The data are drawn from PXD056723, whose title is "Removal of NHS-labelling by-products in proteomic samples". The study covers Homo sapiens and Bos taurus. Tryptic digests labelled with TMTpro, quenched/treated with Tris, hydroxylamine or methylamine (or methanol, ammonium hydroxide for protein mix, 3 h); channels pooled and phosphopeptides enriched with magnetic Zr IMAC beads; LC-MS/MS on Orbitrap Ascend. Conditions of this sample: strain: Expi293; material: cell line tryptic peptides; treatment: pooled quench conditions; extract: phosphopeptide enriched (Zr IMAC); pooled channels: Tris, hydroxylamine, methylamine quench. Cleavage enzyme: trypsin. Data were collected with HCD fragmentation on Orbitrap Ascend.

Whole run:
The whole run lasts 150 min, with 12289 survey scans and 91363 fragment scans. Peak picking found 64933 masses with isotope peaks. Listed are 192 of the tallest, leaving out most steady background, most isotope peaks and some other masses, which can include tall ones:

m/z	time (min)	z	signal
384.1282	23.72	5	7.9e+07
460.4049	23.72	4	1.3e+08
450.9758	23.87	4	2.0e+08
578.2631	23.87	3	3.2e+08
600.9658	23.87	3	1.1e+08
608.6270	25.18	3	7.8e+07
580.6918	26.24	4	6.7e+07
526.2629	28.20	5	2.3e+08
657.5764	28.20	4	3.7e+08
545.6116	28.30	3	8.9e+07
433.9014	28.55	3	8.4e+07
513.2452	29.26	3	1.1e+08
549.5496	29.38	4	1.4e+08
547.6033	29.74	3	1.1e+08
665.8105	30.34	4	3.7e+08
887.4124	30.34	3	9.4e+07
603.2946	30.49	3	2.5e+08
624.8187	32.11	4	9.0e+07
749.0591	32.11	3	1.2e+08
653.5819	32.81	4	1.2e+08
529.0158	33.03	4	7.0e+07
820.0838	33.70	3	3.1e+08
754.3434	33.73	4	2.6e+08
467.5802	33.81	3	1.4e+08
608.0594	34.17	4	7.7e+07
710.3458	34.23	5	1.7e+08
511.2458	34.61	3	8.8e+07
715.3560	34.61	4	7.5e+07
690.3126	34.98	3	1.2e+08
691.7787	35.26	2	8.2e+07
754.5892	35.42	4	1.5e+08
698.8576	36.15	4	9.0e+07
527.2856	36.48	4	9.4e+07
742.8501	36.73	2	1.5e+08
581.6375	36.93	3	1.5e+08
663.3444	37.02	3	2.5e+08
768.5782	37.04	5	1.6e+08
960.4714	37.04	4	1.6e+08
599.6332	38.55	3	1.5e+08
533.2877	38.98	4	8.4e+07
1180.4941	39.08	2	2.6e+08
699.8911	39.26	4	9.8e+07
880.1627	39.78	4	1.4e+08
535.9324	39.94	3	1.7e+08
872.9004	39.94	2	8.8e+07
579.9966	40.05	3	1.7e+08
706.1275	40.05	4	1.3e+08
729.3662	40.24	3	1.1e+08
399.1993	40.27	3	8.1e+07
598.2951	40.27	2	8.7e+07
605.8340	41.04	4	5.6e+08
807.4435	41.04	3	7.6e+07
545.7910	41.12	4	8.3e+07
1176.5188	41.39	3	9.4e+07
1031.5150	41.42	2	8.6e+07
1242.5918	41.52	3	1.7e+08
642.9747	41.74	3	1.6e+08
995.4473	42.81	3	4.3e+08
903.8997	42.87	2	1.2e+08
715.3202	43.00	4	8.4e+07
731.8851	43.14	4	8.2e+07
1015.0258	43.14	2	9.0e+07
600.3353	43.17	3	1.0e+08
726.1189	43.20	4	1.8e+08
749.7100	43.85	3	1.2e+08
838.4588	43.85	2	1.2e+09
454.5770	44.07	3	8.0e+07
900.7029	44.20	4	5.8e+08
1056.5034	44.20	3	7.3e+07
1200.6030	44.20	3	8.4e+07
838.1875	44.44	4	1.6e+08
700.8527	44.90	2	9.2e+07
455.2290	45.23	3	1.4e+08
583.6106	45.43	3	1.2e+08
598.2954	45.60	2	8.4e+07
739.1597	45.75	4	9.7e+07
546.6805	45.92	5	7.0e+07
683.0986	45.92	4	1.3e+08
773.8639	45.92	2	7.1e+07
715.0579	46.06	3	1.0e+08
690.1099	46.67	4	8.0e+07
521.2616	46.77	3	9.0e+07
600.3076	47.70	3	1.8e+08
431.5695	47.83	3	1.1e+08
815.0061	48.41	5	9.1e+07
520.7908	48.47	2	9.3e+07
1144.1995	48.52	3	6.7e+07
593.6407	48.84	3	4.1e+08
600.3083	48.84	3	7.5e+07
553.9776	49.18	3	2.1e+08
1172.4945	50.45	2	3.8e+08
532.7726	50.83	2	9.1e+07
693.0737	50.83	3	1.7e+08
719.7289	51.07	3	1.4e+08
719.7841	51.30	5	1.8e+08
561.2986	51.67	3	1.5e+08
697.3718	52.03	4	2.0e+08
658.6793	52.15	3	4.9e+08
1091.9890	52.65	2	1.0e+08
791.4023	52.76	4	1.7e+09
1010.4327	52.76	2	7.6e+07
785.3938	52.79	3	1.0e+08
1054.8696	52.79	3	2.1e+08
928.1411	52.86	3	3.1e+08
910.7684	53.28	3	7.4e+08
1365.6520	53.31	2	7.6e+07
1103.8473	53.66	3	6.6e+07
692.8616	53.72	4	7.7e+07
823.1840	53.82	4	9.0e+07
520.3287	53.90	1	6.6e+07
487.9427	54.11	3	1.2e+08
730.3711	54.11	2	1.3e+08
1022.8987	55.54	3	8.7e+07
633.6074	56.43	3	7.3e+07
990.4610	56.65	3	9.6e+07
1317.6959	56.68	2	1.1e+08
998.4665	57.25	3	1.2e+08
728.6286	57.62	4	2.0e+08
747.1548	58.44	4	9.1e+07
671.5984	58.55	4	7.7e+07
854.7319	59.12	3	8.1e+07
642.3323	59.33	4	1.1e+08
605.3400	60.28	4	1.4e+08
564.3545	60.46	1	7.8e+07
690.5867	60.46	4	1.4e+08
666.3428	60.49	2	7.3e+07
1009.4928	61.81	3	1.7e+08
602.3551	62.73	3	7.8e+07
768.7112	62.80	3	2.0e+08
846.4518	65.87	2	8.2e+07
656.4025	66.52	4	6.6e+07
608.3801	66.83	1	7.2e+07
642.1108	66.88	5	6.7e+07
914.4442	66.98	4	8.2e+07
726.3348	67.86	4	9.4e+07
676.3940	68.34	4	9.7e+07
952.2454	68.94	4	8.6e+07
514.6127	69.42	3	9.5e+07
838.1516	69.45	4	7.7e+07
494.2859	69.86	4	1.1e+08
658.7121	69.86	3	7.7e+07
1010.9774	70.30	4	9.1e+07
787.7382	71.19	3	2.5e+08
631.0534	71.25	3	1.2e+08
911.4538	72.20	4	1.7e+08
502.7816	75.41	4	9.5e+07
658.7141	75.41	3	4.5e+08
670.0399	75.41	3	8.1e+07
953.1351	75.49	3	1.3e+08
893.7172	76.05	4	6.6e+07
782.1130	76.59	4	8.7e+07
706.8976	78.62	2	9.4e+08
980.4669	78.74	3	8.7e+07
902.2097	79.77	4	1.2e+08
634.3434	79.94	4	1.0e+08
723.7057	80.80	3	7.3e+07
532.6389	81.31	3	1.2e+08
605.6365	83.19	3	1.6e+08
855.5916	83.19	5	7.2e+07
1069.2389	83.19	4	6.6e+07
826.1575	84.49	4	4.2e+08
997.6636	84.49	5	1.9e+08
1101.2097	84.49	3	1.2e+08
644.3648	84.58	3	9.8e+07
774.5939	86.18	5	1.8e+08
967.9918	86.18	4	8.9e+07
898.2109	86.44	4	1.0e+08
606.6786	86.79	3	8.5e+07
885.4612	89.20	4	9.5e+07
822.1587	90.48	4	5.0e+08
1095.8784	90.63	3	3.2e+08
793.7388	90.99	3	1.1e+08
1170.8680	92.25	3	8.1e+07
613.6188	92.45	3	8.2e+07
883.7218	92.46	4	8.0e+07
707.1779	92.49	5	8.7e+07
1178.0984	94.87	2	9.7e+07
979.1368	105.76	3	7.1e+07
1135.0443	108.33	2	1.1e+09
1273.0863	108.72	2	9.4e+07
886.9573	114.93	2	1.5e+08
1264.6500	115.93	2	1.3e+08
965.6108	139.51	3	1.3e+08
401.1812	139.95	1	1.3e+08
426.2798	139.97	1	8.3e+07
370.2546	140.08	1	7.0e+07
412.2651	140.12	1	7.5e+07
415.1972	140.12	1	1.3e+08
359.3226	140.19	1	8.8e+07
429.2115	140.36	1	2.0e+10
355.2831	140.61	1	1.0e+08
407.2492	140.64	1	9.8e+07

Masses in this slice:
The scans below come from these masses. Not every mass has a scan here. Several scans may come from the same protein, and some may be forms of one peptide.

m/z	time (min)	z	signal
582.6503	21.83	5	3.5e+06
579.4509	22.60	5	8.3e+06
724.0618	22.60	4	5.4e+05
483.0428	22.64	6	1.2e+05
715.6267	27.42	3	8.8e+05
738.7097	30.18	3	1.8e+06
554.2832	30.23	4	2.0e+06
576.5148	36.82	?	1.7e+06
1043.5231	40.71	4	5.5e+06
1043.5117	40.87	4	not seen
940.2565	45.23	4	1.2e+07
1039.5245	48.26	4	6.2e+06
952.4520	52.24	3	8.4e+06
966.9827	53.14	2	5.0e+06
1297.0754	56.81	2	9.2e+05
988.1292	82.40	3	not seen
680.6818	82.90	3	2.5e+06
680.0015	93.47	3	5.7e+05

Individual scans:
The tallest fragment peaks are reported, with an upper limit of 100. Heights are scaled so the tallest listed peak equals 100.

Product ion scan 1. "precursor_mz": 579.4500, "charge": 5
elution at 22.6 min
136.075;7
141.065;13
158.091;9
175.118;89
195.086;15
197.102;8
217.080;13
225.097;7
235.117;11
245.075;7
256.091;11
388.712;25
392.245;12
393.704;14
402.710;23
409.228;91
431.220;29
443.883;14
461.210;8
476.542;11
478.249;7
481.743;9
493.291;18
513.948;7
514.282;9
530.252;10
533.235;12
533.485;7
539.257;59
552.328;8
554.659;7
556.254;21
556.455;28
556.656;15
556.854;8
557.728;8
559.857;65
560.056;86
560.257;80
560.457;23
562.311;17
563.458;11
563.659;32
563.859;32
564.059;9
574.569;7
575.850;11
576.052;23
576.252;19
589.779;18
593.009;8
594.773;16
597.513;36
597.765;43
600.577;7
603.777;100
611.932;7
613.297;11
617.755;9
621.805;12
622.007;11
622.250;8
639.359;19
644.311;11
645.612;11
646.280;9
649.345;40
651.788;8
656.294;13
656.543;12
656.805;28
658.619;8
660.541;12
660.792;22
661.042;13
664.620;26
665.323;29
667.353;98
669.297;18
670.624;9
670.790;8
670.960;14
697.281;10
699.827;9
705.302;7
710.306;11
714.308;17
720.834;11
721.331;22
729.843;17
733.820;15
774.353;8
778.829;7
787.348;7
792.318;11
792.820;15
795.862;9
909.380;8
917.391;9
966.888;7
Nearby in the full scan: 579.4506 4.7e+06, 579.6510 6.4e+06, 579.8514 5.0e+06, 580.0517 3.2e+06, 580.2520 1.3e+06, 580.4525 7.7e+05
Peptide candidates:
#1 [+304.2071]-STSSHGTDEMESSSYRDRS[+79.9663]PHR, good, 95%
Annotated peaks: b9++ = 603.777, b4 = 667.353, y3 = 409.228, y1 = 175.118, precursor-H3PO4^5 isotope = 560.056, precursor-H3PO4^5 2nd isotope = 560.257, precursor-H3PO4^5 = 559.857, b8++ = 539.257, b4-H2O = 649.345, y11-H3PO4++ = 665.323, b6++ = 431.220, precursor-H3PO4^5 3rd isotope = 560.457, b5++ = 402.710, precursor-NH3^5 = 576.052, precursor-NH3^5 isotope = 576.252, a4 = 639.359, b2 = 493.291, b10++ = 669.297, y12-H3PO4++ = 729.843, y11++ = 714.308, b3-H2O = 562.311, b9-H2O++ = 594.773, b11++ = 733.820, internal HG = 195.086, b5-H2O++ = 393.704, internal TD = 217.080, b1 = 392.245, y10-H3PO4++ = 621.805, internal PH = 235.117, precursor-H2O^5 = 575.850, y11+++ = 476.542, y17+++ = 697.281, b8-H2O++ = 530.252, b7++ = 481.743, y1-NH3 = 158.091, y15-H3PO4++ = 917.391, y10++ = 670.790, internal SH-CO = 197.102, a3 = 552.328, Imm-Y = 136.075, y4-H3PO4 = 478.249, internal SH = 225.097, y11-H2O++ = 705.302, internal DE = 245.075, y12++ = 778.829

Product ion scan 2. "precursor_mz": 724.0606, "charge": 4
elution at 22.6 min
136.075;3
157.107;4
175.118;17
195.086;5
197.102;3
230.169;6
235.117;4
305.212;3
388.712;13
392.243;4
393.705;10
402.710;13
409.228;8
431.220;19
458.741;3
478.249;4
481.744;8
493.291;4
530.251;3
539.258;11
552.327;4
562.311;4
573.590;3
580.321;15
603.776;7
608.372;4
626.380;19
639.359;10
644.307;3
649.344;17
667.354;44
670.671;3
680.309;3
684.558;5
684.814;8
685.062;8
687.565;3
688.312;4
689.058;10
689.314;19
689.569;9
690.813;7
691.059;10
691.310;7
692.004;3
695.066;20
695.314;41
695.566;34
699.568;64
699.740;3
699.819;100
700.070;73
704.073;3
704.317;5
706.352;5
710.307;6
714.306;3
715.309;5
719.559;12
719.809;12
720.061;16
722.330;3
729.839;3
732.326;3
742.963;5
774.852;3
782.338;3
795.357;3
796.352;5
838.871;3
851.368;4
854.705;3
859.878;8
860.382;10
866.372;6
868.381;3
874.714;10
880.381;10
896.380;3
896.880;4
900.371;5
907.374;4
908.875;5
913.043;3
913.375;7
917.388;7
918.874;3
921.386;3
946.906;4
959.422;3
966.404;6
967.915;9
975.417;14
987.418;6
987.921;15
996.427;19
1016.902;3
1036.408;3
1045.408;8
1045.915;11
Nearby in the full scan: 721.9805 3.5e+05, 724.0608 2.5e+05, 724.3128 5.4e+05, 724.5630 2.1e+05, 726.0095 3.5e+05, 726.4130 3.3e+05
The same neutral mass as scan 1, in a different charge state and at about the same time. Shared peaks include scan 1's b5++, b6++, b7++, b8++, b9++, y1, y3 and y11++.
Peptide candidates:
#1 [+304.2071]-STSSHGTDEMESSSYRDRS[+79.9663]PHR, good, 95%
Annotated peaks: precursor-H3PO4++++ isotope = 699.819, precursor-H3PO4++++ 2nd isotope = 700.070, precursor-H3PO4++++ = 699.568, b4 = 667.354, b6++ = 431.220, y17-H3PO4++ = 996.427, b4-H2O = 649.344, y1 = 175.118, precursor-NH3++++ isotope = 720.061, b3 = 580.321, b5++ = 402.710, precursor-NH3++++ = 719.809, precursor-H2O++++ = 719.559, b8++ = 539.258, y17++ isotope = 1045.915, a4 = 639.359, y14-H3PO4++ isotope = 860.382, b5-H2O++ = 393.705, y16-H3PO4++ = 967.915, b7++ = 481.744, y3 = 409.228, y14-H3PO4++ = 859.878, y17++ = 1045.408, y15-H3PO4++ = 917.388, b9++ = 603.776, y5-NH3 = 715.309, y14++ = 908.875, y18+++ = 742.963, b2 = 493.291, b3-H2O = 562.311, y4-H3PO4 = 478.249, b1 = 392.243, a3 = 552.327, y1-H2O = 157.107, y5 = 732.326, y11++ = 714.306, Imm-Y = 136.075, y16++ = 1016.902, b8-H2O++ = 530.251, y12-H3PO4++ = 729.839, cleaved tag = 305.212, y17-H2O++ = 1036.408, y13-H3PO4++ = 795.357

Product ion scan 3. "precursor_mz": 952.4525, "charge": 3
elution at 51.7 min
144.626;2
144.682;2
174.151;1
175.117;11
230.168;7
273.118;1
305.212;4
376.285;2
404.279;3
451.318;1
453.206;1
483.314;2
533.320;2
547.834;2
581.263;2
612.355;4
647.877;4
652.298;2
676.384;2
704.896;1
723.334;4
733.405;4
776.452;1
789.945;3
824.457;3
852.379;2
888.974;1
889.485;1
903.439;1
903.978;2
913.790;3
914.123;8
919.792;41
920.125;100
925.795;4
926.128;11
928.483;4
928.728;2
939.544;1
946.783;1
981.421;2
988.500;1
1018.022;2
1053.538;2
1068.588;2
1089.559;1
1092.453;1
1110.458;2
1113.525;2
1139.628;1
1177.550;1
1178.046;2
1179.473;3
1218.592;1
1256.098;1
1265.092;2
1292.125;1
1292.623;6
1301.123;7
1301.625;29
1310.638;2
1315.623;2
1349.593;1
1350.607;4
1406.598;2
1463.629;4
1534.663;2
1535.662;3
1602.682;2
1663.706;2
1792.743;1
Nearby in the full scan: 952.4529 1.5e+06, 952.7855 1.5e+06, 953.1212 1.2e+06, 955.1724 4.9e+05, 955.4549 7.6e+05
Peptide candidates:
#1 [+304.2071]-VEK[+304.2071]EEAGGGIS[+79.9663]EEEAAQYDR, firm, 99%
Annotated peaks: precursor-H3PO4+++ isotope = 920.125, precursor-H3PO4+++ = 919.792, y1 = 175.117, cleaved tag = 305.212, b5++ = 612.355, y6 = 723.334, b9++ = 733.405, y14-H3PO4 = 1463.629, b6++ = 647.877, b10++ = 789.945, y15-H3PO4 isotope = 1535.662, y10-H3PO4 = 1179.473, b11-H3PO4++ = 824.457, b1 = 404.279, y8 = 981.421, y7 = 852.379, b14-H3PO4++ = 1018.022, y15-H3PO4 = 1534.663, y9 = 1110.458, y16-H3PO4 = 1663.706, y5 = 652.298, b4++ = 547.834, b7++ = 676.384, a1 = 376.285, b3++ = 483.314, y4 = 581.263, y19-H3PO4++ isotope = 1178.046, b2 = 533.320, b15-H3PO4++ = 1053.538, y13-H3PO4 = 1406.598, precursor-NH3+++ = 946.783, y3 = 453.206, b8++ = 704.896, b19-H3PO4++ = 1292.125, y17-H3PO4 = 1792.743, y2-NH3 = 273.118, b12-H3PO4++ = 888.974, y9-H2O = 1092.453, y19-H3PO4++ = 1177.550, y12-H3PO4 = 1349.593

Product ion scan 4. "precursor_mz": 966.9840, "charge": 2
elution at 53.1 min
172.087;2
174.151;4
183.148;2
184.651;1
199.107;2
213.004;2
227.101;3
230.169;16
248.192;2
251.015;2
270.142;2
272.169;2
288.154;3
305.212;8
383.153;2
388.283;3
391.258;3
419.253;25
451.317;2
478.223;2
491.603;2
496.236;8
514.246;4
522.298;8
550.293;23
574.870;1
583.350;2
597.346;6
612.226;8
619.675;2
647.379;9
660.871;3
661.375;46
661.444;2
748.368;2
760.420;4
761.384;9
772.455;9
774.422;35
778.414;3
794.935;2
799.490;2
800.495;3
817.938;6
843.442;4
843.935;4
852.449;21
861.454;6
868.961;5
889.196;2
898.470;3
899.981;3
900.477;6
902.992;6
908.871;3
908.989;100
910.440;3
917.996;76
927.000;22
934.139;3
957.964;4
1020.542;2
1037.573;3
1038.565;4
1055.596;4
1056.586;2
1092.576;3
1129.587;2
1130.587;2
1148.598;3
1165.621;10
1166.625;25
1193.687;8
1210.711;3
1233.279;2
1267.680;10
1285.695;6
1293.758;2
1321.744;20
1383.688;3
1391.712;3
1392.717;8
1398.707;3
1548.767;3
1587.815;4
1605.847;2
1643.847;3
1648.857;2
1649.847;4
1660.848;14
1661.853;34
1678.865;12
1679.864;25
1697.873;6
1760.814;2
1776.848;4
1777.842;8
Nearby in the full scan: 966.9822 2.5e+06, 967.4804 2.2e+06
Peptide candidates:
#1 [+304.2071]-NMPNK[+304.2071]QPESS[+79.9663]L, good, 90%
#2 [+304.2071]-NMPNK[+304.2071]QPES[+79.9663]SL, speculative, 5%
The fragments leave the site open.
Annotated peaks, assuming the first: precursor-H3PO4++ = 917.996, b6++ = 661.375, b8++ = 774.422, b1 = 419.253, b2 = 550.293, b10-H3PO4++ = 852.449, b6 = 1321.744, internal PNK[+304.2071]Q = 772.455, b4 = 761.384, cleaved tag = 305.212, a2 = 522.298, b5 = 1193.687, y5 = 612.226, y9-H3PO4 = 1285.695, b5++ = 597.346, b9++ = 817.938, y5-H3PO4 = 514.246, a1 = 391.258, y3-H3PO4 = 288.154

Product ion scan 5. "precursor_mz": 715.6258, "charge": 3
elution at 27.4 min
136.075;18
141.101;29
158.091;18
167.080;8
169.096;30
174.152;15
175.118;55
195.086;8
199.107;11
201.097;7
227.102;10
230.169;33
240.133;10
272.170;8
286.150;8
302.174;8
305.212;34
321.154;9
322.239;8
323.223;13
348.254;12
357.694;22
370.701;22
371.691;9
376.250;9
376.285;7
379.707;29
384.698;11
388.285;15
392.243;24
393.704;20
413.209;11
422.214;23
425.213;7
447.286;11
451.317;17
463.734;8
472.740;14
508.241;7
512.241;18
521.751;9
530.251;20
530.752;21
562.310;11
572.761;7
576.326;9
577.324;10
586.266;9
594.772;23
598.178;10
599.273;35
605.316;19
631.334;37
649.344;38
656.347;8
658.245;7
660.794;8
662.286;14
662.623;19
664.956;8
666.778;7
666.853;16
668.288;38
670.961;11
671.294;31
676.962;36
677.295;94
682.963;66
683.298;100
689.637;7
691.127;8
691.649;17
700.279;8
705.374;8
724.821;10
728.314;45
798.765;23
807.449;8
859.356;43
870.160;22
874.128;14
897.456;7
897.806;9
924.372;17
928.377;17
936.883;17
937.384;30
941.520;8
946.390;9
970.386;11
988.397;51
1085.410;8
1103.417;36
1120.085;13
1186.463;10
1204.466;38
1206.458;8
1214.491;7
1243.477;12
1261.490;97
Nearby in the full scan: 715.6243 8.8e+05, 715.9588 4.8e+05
Peptide candidates:
#1 [+304.2071]-STS[+79.9663]SHGTDEMESSSYR, tentative, 45%
#2 [+304.2071]-ST[+79.9663]SSHGTDEMESSSYR, speculative, 25%
#3 [+304.2071]-STSS[+79.9663]HGTDEMESSSYR, speculative, 20%
#4 [+304.2071]-S[+79.9663]TSSHGTDEMESSSYR, speculative, 10%
The fragments leave the site open.
Annotated peaks, assuming the first: precursor-H3PO4+++ isotope = 683.298, y11 = 1261.490, precursor-H3PO4+++ = 682.963, y1 = 175.118, y8 = 988.397, y6 = 728.314, y7 = 859.356, y10 = 1204.466, b4-H3PO4 = 649.344, y9 = 1103.417, y5 = 599.273, cleaved tag = 305.212, b15-H3PO4++ isotope = 937.384, b1 = 392.243, b6-H3PO4++ = 422.214, b9-H3PO4++ = 594.772, b8-H3PO4++ isotope = 530.752, b5-H3PO4++ = 393.704, b8-H3PO4++ = 530.251, y4 = 512.241, y1-NH3 = 158.091, Imm-Y = 136.075, b15-H3PO4++ = 936.883, b7-H3PO4++ = 472.740, y11-H2O = 1243.477, b3-H3PO4 = 562.310, y8-H2O = 970.386, y10-H2O = 1186.463, y2-NH3 = 321.154, y9-H2O = 1085.410, b10-H2O++ = 700.279, y3 = 425.213

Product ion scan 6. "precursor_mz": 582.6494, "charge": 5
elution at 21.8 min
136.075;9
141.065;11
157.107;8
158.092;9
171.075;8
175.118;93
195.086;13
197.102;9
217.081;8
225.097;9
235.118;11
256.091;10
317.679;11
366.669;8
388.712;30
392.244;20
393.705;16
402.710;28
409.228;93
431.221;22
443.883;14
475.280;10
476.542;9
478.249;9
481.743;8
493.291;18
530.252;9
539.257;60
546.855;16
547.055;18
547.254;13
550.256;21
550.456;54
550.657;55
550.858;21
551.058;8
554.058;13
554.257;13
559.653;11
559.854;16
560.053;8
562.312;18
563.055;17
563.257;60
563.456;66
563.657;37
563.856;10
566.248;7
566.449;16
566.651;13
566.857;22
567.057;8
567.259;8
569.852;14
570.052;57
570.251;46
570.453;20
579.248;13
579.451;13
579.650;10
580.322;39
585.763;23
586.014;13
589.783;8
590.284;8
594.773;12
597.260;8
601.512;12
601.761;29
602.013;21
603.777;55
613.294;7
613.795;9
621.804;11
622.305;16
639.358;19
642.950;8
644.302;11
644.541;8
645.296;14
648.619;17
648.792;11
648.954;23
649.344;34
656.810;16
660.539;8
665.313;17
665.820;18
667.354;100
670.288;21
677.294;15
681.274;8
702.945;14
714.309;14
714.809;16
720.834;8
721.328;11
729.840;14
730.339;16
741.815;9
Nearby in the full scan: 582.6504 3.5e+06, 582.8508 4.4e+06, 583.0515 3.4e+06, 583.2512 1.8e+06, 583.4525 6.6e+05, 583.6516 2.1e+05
Relative to scan 1, this peptide measures about 16.00 Da heavier. Recurring here: that scan's b6++, b7++, b8++, b9++, y1, y3, y11++ and y11+++. Moved by the same mass, divided by the ion's charge: that scan's b10++ to 677.294, b11++ to 741.815.
Peptide candidates:
#1 [+304.2071]-STSSHGTDEM[+15.9949]ESSSYRDRS[+79.9663]PHR, firm, 98%
Annotated peaks: b4 = 667.354, y1 = 175.118, y3 = 409.228, b8++ = 539.257, b9++ = 603.777, b3 = 580.322, b4-H2O = 649.344, b5++ = 402.710, b6++ = 431.221, b1 = 392.244, a4 = 639.358, b2 = 493.291, b3-H2O = 562.312, y11-H3PO4++ isotope = 665.820, precursor-H3PO4^5 = 563.055, y11-H3PO4++ = 665.313, y12-H3PO4++ isotope = 730.339, b5-H2O++ = 393.705, y10-H3PO4++ isotope = 622.305, y11++ isotope = 714.809, b10++ = 677.294, y11++ = 714.309, y12-H3PO4++ = 729.840, precursor-CH4SO^5 = 569.852, precursor-NH3^5 isotope = 579.451, precursor-NH3^5 = 579.248, b9-H2O++ = 594.773, y10-H3PO4++ = 621.804, y5-H3PO4++ = 317.679, b2-H2O = 475.280, precursor-NH3^5 2nd isotope = 579.650, Imm-Y = 136.075, y1-NH3 = 158.092, y4-H3PO4 = 478.249, b8-H2O++ = 530.252, y11+++ = 476.542, b11++ = 741.815, y5++ = 366.669, b7++ = 481.743, y1-H2O = 157.107

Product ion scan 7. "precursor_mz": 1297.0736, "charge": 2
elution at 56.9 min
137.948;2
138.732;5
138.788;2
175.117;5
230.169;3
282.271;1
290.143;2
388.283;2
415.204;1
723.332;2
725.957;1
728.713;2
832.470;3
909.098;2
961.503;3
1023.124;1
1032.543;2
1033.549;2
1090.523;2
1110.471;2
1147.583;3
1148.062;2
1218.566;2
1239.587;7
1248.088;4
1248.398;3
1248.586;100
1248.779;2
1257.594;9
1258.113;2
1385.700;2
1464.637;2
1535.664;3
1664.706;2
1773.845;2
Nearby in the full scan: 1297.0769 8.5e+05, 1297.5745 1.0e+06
Against scan 3, this peptide measures about 262.20 Da lighter. Shared peaks include scan 3's y1, y6 and y9.
Peptide candidates:
#1 [+42.0106]-VEK[+304.2071]EEAGGGIS[+79.9663]EEEAAQYDR, good, 90%
Annotated peaks: y1 = 175.117, precursor-H3PO4++ = 1248.088, b5 = 961.503, b4 = 832.470, y6 = 723.332, b11-H3PO4 = 1385.700, y2 = 290.143, y9 = 1110.471, b6 = 1032.543

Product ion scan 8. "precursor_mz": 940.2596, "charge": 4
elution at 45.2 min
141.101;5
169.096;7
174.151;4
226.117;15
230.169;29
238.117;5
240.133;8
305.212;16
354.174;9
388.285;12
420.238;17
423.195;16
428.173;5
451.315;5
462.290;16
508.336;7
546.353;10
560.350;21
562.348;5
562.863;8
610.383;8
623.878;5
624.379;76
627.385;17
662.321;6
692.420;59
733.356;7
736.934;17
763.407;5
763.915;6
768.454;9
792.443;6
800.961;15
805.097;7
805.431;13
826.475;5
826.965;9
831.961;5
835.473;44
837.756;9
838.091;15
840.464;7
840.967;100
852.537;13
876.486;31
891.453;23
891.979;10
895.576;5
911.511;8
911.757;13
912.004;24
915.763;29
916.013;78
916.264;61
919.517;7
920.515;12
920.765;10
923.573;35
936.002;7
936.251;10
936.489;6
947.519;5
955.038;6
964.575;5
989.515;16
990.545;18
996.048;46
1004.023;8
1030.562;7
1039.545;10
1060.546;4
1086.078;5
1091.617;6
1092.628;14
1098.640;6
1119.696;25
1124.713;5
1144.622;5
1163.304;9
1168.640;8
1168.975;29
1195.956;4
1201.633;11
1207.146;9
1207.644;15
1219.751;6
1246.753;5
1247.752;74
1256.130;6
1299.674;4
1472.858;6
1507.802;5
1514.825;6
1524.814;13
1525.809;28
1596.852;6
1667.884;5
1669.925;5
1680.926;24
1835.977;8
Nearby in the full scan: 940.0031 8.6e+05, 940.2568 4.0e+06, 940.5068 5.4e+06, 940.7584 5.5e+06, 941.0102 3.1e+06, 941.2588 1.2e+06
Peptide candidates:
#1 [+304.2071]-DK[+304.2071]APVQPQQS[+79.9663]PAAAPGGTDEK[+304.2071]PSGK[+304.2071], firm, 99%
Annotated peaks: y11++ = 840.967, precursor-H3PO4++++ isotope = 916.013, b6++ = 624.379, b6 = 1247.752, precursor-H3PO4++++ 2nd isotope = 916.264, y4 = 692.420, y15++ = 996.048, b10-H3PO4++ = 835.473, b3 = 923.573, y12++ = 876.486, precursor-H3PO4++++ = 915.763, b5 = 1119.696, y13++ = 912.004, y11 = 1680.926, b5++ = 560.350, b14-H3PO4++ = 990.545, b8++ = 736.934, y6++ = 627.385, b1 = 420.238, cleaved tag = 305.212, b3++ = 462.290, y19+++ isotope = 838.091, b9++ = 800.961, y19-H3PO4++ isotope = 1207.644, internal QP = 226.117, b2 = 852.537, precursor-NH3++++ isotope = 936.251, b14++ = 1039.545, internal QPQ = 354.174, y19-H3PO4++ = 1207.146, y19+++ = 837.756, b13++ = 1004.023, internal PAA = 240.133, y5++ = 562.863, y2 = 508.336, y16-H3PO4++ = 1030.562, precursor-NH3++++ = 936.002, internal AP = 169.096, b12-H3PO4++ = 919.517, a6 = 1219.751, b8 = 1472.858, b13-H3PO4++ = 955.038, y10++ = 792.443, y19++ = 1256.130, y1 = 451.315, internal PGGTD = 428.173, b10-H3PO4 = 1669.925, y5 = 1124.713, internal AP-CO = 141.101, y11-H2O++ = 831.961, a3 = 895.576, y14++ = 947.519, internal EK[+304.2071] = 562.348

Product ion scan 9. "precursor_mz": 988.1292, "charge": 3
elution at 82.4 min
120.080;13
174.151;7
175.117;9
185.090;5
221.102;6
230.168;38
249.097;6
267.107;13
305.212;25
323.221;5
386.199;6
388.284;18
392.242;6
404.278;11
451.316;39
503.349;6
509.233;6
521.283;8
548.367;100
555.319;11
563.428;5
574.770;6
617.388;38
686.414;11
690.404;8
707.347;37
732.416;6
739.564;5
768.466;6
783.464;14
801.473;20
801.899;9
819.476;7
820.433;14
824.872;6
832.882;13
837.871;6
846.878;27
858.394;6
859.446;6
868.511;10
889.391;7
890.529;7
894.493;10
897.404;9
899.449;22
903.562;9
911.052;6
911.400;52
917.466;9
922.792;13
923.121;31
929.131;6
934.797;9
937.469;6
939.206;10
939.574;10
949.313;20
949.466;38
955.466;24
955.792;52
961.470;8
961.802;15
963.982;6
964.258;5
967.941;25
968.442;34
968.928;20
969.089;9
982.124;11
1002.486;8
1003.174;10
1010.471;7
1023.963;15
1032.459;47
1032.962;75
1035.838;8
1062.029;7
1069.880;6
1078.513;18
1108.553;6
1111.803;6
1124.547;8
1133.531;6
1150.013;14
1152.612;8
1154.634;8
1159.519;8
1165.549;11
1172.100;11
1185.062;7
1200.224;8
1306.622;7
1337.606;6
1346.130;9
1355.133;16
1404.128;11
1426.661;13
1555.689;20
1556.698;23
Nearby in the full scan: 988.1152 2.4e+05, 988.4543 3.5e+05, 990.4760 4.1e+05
Peptide candidates:
#1 [+304.2071]-SEADLEESFNEHELEPSS[+79.9663]PK[+304.2071], good, 95%
Annotated peaks: y2 = 548.367, b15++ isotope = 1032.962, precursor-H3PO4+++ isotope = 955.792, b13++ = 911.400, b15++ = 1032.459, y1 = 451.316, y3-H3PO4 = 617.388, b6 = 949.466, b4 = 707.347, b14++ isotope = 968.442, b12++ = 846.878, b14++ = 967.941, cleaved tag = 305.212, precursor-H3PO4+++ = 955.466, b11 isotope = 1556.698, y5 = 899.449, y5-H3PO4 = 801.473, b11 = 1555.689, b7 = 1078.513, b5 = 820.433, Imm-F = 120.080, b10 = 1426.661, internal EH = 267.107, b8 = 1165.549, precursor-H2O+++ = 982.124, b2 = 521.283, y7-NH3 = 1124.547, y6-H2O = 1010.471, b12-H2O++ = 837.871, internal EHEL = 509.233, b1 = 392.242, internal EH-H2O = 249.097, internal PS = 185.090

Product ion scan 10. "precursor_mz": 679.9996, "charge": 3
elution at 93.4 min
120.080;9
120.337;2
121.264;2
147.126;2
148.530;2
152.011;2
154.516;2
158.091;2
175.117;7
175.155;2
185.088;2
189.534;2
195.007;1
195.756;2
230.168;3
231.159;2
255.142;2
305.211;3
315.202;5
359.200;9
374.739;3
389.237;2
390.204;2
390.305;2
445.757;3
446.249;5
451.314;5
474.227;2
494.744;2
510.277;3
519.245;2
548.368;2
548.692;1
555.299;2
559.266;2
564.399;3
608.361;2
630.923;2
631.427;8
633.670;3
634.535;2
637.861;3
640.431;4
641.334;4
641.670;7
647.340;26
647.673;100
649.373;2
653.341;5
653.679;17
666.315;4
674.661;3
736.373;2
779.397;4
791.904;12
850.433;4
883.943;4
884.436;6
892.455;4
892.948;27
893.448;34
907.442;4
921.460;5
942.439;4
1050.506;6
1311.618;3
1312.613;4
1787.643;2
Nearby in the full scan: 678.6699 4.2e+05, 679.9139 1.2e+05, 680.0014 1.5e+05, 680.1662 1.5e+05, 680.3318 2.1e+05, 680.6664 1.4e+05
Peptide candidates:
#1 [+304.2071]-RVS[+79.9663]FNEAALFEQSR, firm, 99%
Annotated peaks: precursor-H3PO4+++ = 647.340, Imm-F = 120.080, y1 = 175.117, y9 = 1050.506, y8 = 921.460, b3-H3PO4++ = 315.202, y6 = 779.397, y11 isotope = 1312.613, y7 = 850.433, y5 = 666.315, y11 = 1311.618, b5-H3PO4++ = 445.757, cleaved tag = 305.211, b6-H3PO4++ = 510.277, b9-H3PO4++ = 637.861, b6++ = 559.266, b1++ = 231.159, y3 = 390.204, y4 = 519.245, b5++ = 494.744, y1-NH3 = 158.091

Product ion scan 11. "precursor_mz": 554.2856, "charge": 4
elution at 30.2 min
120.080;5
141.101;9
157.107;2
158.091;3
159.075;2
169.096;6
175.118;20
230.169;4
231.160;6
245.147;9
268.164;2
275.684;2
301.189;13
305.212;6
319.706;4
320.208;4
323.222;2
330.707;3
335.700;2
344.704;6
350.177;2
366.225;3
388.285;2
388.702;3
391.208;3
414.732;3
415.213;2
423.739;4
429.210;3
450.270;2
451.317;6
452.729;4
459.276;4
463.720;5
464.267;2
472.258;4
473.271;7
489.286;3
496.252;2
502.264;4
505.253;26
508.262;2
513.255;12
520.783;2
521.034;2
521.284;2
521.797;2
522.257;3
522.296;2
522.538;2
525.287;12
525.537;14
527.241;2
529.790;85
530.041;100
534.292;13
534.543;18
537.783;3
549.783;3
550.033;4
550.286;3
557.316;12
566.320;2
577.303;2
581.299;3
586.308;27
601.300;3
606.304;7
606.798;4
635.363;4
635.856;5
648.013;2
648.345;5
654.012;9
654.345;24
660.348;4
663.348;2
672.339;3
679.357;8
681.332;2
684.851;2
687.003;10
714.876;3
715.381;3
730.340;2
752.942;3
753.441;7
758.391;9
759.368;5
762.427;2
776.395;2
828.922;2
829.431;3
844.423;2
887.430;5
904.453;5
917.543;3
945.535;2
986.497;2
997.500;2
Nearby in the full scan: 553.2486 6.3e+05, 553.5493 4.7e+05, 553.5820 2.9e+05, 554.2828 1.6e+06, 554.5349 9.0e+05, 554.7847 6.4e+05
Peptide candidates:
#1 [+304.2071]-RAS[+79.9663]SASVPAVGASAEGTRR, firm, 98%
Annotated peaks: precursor-H3PO4++++ isotope = 530.041, precursor-H3PO4++++ = 529.790, y12++ = 586.308, y1 = 175.118, b3-H3PO4++ = 301.189, b7-H2O++ = 513.255, b9-H3PO4++ = 557.316, y4++ = 245.147, internal PA-CO = 141.101, y16++ = 758.391, y14++ = 679.357, b7-H3PO4++ = 473.271, b9++ = 606.304, b4-H3PO4++ = 344.704, b1++ = 231.160, internal PA = 169.096, cleaved tag = 305.212, b6-H2O++ = 463.720, y9-NH3 = 887.430, y7-NH3 = 759.368, y9 = 904.453, y9++ = 452.729, y10++ = 502.264, precursor-NH3++++ = 550.033, b11-H3PO4++ = 635.363, y4-NH3 = 472.258, b6-H3PO4++ = 423.739, b5++ = 429.210, y5-NH3 = 601.300, y11++ = 537.783, precursor-NH3++++ isotope = 550.286, precursor-H2O++++ = 549.783, y15++ isotope = 715.381, b7++ = 522.257, y6-NH3 = 672.339, y12+++ = 391.208, y7++ = 388.702, y1-NH3 = 158.091, y4 = 489.286, y15++ = 714.876, b8-H3PO4++ isotope = 522.296, internal VPA = 268.164, y10-NH3 = 986.497, b3-H2O = 681.332, b8-H3PO4++ = 521.797, y12-H2O++ = 577.303, b7-H3PO4 = 945.535, b3++ = 350.177, y1-H2O = 157.107, y7 = 776.395, y8-H2O++ = 415.213, internal SA = 159.075

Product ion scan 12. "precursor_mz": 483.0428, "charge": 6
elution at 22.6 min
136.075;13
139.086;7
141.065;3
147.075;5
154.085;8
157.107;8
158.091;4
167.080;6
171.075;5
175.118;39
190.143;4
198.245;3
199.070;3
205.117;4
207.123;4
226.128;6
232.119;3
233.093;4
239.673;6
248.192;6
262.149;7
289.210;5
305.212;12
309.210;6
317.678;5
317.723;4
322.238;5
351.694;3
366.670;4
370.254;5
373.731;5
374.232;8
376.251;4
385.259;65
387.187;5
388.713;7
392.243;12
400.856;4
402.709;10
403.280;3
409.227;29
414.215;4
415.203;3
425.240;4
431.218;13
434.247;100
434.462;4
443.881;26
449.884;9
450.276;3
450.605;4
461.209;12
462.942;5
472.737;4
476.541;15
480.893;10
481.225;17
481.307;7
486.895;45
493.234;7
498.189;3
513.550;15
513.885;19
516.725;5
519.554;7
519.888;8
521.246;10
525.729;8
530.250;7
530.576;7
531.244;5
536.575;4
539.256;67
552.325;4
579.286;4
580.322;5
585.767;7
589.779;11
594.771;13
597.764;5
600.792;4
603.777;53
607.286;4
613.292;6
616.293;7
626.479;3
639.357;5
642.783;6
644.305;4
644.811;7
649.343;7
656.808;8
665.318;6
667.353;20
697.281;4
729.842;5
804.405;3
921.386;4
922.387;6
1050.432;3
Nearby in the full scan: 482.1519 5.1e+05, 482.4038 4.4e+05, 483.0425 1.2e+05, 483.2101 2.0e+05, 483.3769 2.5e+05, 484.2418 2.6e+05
Same neutral mass as scan 2, at another charge and at about the same time. Recurring here: that scan's b3, b4, b5++, b6++, b8++, b9++, y1 and y3.
Peptide candidates:
#1 [+304.2071]-STSSHGTDEMESSSYRDRS[+79.9663]PHR, good, 90%
Annotated peaks: b8++ = 539.256, b9++ = 603.777, y1 = 175.118, y3 = 409.227, b4 = 667.353, y11+++ = 476.541, b6++ = 431.218, b9-H2O++ = 594.771, Imm-Y = 136.075, cleaved tag = 305.212, b1 = 392.243, b5++ = 402.709, y1-H2O = 157.107, y12+++ isotope = 519.888, y12+++ = 519.554, b8-H2O++ = 530.250, b4-H2O = 649.343, y11-H3PO4++ = 665.318, a4 = 639.357, y12-H3PO4++ = 729.842, y5-H3PO4++ = 317.678, b3 = 580.322, y17+++ = 697.281, b7-H2O++ = 472.737, a3 = 552.325, y3++ = 205.117, y1-NH3 = 158.091, y5++ = 366.670, b5 = 804.405

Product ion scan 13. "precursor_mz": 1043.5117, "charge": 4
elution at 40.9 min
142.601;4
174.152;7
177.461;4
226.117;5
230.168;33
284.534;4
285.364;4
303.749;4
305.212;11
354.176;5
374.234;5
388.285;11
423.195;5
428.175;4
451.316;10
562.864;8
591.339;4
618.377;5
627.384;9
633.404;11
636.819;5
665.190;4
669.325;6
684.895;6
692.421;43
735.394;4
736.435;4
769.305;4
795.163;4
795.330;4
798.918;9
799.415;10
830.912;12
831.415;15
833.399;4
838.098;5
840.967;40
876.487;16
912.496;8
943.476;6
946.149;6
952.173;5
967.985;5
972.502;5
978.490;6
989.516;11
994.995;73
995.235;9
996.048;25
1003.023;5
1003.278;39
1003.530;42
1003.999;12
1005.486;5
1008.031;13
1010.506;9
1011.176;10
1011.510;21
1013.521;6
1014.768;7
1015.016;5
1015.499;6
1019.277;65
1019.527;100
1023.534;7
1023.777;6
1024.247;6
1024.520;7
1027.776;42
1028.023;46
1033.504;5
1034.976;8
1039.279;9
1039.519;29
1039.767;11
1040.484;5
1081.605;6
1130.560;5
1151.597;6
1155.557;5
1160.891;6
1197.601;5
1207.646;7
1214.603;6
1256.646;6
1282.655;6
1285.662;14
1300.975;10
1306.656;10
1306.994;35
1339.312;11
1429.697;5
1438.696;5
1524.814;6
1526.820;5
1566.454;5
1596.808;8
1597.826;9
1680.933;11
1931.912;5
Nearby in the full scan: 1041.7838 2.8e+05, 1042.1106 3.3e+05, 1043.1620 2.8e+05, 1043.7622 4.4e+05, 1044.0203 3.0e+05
Relative to scan 8, this peptide measures about 413.01 Da heavier. Shared peaks include scan 8's y1, y4, y5++, y6++, y11, y11++, y12++ and y15++.
Peptide candidates:
#1 [+42.0106]-M[+15.9949]EEGGRDK[+304.2071]APVQPQQS[+79.9663]PAAAPGGTDEK[+304.2071]PSGK[+304.2071], good, 90%
Annotated peaks: y4 = 692.421, y11++ = 840.967, y15++ = 996.048, y12++ = 876.487, b12++ isotope = 831.415, b12++ = 830.912, cleaved tag = 305.212, y11 = 1680.933, y1 = 451.316, y6++ = 627.384, y5++ = 562.864, b12-CH4SO = 1596.808, y7++ = 684.895, y6-H2O++ = 618.377, b7-CH4SO = 769.305

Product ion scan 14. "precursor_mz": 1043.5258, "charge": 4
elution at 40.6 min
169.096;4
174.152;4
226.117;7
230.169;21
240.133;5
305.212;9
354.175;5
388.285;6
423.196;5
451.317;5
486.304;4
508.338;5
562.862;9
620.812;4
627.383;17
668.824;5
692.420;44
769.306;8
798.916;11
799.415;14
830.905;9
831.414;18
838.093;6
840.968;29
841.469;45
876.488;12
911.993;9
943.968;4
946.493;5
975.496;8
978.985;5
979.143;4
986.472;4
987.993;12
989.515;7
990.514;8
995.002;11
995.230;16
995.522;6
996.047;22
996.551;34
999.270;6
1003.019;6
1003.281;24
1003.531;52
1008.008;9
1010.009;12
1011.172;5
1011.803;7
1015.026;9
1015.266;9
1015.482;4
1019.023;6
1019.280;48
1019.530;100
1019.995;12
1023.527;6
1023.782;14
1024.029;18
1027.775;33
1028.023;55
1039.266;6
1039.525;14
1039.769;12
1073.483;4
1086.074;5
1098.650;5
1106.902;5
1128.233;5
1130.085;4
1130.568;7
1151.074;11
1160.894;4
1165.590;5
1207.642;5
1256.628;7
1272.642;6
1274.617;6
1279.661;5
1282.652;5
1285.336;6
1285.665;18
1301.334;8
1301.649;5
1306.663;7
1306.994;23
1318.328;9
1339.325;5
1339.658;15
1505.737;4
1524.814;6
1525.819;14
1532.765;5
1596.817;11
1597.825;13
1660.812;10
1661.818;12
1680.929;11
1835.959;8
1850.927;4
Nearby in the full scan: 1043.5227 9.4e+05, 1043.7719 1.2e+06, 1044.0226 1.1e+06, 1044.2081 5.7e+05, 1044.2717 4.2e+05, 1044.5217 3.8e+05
The same precursor as scan 13 and at about the same time. The peaks in common include scan 13's y1, y4, y5++, y6++, y11, y11++, y12++ and y15++.
Peptide candidates:
#1 [+42.0106]-M[+15.9949]EEGGRDK[+304.2071]APVQPQQS[+79.9663]PAAAPGGTDEK[+304.2071]PSGK[+304.2071], good, 90%
Annotated peaks: y11++ isotope = 841.469, y4 = 692.420, y15++ isotope = 996.551, y11++ = 840.968, y15++ = 996.047, y6++ = 627.383, precursor-NH3++++ isotope = 1039.525, b12-CH4SO isotope = 1597.825, precursor-NH3++++ 2nd isotope = 1039.769, b12 isotope = 1661.818, y12++ = 876.488, b12-CH4SO = 1596.817, y11 = 1680.929, b12 = 1660.812, y5++ = 562.862, cleaved tag = 305.212, b12++ = 830.905, b7-CH4SO = 769.306, precursor-NH3++++ = 1039.266, b9-CH4SO = 1272.642, precursor-H3PO4++++ = 1019.023, y1 = 451.317, y2 = 508.338, b9++ = 668.824, b11 = 1532.765

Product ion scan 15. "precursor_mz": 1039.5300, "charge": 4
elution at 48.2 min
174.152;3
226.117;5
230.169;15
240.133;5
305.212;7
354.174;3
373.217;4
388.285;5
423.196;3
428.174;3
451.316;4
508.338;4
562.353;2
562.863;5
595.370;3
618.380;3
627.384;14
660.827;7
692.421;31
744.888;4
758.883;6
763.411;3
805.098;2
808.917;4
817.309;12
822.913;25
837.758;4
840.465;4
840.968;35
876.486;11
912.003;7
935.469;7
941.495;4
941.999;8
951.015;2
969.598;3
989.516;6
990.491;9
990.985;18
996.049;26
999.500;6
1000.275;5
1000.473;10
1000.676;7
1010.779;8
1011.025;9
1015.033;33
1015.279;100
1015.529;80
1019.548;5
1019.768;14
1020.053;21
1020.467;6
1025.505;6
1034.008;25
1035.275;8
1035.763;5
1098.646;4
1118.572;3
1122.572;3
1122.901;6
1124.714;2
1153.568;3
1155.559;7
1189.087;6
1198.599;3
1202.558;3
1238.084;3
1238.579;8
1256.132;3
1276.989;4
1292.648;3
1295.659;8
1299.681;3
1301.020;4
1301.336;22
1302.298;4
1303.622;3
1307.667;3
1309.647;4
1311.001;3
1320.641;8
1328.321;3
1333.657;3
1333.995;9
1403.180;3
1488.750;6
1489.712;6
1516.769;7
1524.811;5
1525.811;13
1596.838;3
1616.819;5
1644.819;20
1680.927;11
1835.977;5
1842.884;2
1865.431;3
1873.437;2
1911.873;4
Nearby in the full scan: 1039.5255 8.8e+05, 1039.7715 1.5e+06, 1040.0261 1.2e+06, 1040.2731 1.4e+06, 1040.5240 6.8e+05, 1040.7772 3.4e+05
Compared with scan 13, the neutral mass is about 15.93 Da lighter. Shared peaks include that scan's y1, y4, y5++, y6++, y11, y11++, y12++ and y15++.
Peptide candidates:
#1 [+42.0106]-MEEGGRDK[+304.2071]APVQPQQS[+79.9663]PAAAPGGTDEK[+304.2071]PSGK[+304.2071], firm, 99%
Annotated peaks: precursor-H3PO4++++ isotope = 1015.279, precursor-H3PO4++++ 2nd isotope = 1015.529, y11++ = 840.968, precursor-H3PO4++++ = 1015.033, y4 = 692.421, y15++ = 996.049, b16-H3PO4++ = 1034.008, b12++ = 822.913, b12 = 1644.819, b15-NH3++ = 990.985, y6++ = 627.384, b7 = 817.309, y12++ = 876.486, y11 = 1680.927, b15-H2O++ = 990.491, precursor-NH3++++ = 1035.275, b20++ isotope = 1238.579, b9 = 1320.641, y13++ = 912.003, b9++ = 660.827, b14++ = 935.469, cleaved tag = 305.212, b11 = 1516.769, b20-H3PO4++ = 1189.087, b15++ = 999.500, b11++ = 758.883, y5++ = 562.863, internal QP = 226.117, a12 = 1616.819, internal PAA = 240.133, y19+++ = 837.758, y2 = 508.338, y1 = 451.316, internal QPQ = 354.174, b20++ = 1238.084, b19++ = 1202.558, y19++ = 1256.132, internal PGGTD = 428.174, y6-H2O++ = 618.380, b9-NH3 = 1303.622, a9 = 1292.648, y3 = 595.370, b19-H3PO4++ = 1153.568, y18-H2O++ = 1198.599, y5 = 1124.714

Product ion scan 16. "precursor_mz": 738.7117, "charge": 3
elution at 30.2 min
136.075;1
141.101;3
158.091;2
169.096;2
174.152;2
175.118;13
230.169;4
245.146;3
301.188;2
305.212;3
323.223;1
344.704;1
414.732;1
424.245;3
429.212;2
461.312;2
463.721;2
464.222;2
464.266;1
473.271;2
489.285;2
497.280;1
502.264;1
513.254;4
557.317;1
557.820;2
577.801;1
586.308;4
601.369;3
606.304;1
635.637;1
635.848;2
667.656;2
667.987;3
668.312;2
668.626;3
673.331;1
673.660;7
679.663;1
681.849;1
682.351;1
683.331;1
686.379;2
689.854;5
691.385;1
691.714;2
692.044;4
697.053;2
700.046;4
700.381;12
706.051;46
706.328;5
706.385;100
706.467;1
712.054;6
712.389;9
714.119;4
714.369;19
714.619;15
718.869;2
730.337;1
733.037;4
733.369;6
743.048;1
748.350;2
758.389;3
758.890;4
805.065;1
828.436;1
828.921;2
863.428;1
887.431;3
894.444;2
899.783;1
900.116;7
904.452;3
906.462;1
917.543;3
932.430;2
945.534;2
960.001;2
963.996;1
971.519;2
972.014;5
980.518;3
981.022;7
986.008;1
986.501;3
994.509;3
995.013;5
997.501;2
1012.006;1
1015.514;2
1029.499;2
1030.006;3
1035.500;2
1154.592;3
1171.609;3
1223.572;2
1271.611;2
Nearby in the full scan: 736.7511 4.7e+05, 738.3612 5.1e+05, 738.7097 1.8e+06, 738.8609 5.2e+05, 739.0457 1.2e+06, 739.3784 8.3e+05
Same neutral mass as scan 11, at another charge and at about the same time. The peaks in common include scan 11's b9++, y1, y4, y4++, y9, y10++, y12++ and y16++.
Peptide candidates:
#1 [+304.2071]-RAS[+79.9663]SASVPAVGASAEGTRR, good, 90%
#2 [+304.2071]-RASS[+79.9663]ASVPAVGASAEGTRR, speculative, 10%
The fragments leave the site open.
Annotated peaks, assuming the first: precursor-H3PO4+++ isotope = 706.385, precursor-H3PO4+++ = 706.051, y1 = 175.118, precursor-NH3+++ isotope = 733.369, y12++ = 586.308, y16++ isotope = 758.890, b7-H2O++ = 513.254, precursor-NH3+++ = 733.037, y12 = 1171.609, y4++ = 245.146, b3-H3PO4 = 601.369, y10-NH3 = 986.501, y16++ = 758.389, y9-NH3 = 887.431, cleaved tag = 305.212, y9 = 904.452, y12-NH3 = 1154.592, b7-H3PO4++ = 473.271, y1-NH3 = 158.091, y4 = 489.285, b6-H2O++ isotope = 464.222, b6-H2O++ = 463.721, b18-H3PO4++ = 971.519, y13++ = 635.848, b7-H3PO4 = 945.534, b1 = 461.312, b3-H3PO4++ = 301.188, b9-H3PO4++ isotope = 557.820, b5++ = 429.212, y10++ = 502.264, b4-H3PO4++ = 344.704, b9++ = 606.304, b9-H3PO4++ = 557.317, b15++ = 863.428

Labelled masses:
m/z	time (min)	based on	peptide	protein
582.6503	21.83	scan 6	[+304.2071]-STSSHGTDEM[+15.9949]ESSSYRDRS[+79.9663]PHR	PHF6
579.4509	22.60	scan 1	[+304.2071]-STSSHGTDEMESSSYRDRS[+79.9663]PHR	PHF6
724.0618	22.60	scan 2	[+304.2071]-STSSHGTDEMESSSYRDRS[+79.9663]PHR	PHF6
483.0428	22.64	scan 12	[+304.2071]-STSSHGTDEMESSSYRDRS[+79.9663]PHR	PHF6
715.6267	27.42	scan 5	[+304.2071]-STS[+79.9663]SHGTDEMESSSYR (site uncertain)	PHF6
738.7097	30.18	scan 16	[+304.2071]-RAS[+79.9663]SASVPAVGASAEGTRR (site uncertain)	PANK2
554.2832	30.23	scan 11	[+304.2071]-RAS[+79.9663]SASVPAVGASAEGTRR	PANK2
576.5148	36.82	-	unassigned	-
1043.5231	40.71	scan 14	[+42.0106]-M[+15.9949]EEGGRDK[+304.2071]APVQPQQS[+79.9663]PAAAPGGTDEK[+304.2071]PSGK[+304.2071]	PSMD2
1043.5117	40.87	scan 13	[+42.0106]-M[+15.9949]EEGGRDK[+304.2071]APVQPQQS[+79.9663]PAAAPGGTDEK[+304.2071]PSGK[+304.2071]	PSMD2
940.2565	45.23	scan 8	[+304.2071]-DK[+304.2071]APVQPQQS[+79.9663]PAAAPGGTDEK[+304.2071]PSGK[+304.2071]	PSMD2
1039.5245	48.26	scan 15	[+42.0106]-MEEGGRDK[+304.2071]APVQPQQS[+79.9663]PAAAPGGTDEK[+304.2071]PSGK[+304.2071]	PSMD2
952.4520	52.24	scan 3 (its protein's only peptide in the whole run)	[+304.2071]-VEK[+304.2071]EEAGGGIS[+79.9663]EEEAAQYDR	SAE1 (rests on one peptide)
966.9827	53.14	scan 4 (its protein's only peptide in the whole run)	[+304.2071]-NMPNK[+304.2071]QPESS[+79.9663]L (site uncertain)	SLC30A1 (rests on one peptide)
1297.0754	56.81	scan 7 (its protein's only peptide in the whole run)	[+42.0106]-VEK[+304.2071]EEAGGGIS[+79.9663]EEEAAQYDR	SAE1 (rests on one peptide)
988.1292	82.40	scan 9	[+304.2071]-SEADLEESFNEHELEPSS[+79.9663]PK[+304.2071]	PHF6
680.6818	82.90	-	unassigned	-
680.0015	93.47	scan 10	[+304.2071]-RVS[+79.9663]FNEAALFEQSR	CBARP

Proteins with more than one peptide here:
- Scans 1, 2, 5, 6, 9 and 12: 3 peptides of PHD finger protein 6 (PHF6, Q8IWS0). These scans cover residues 138-157 and 181-202 of its 365 residues.
- Scans 8, 13, 14 and 15: 2 peptides of 26S proteasome non-ATPase regulatory subunit 2 (PSMD2, Q13200). These scans cover residues 1-31 of its 908 residues.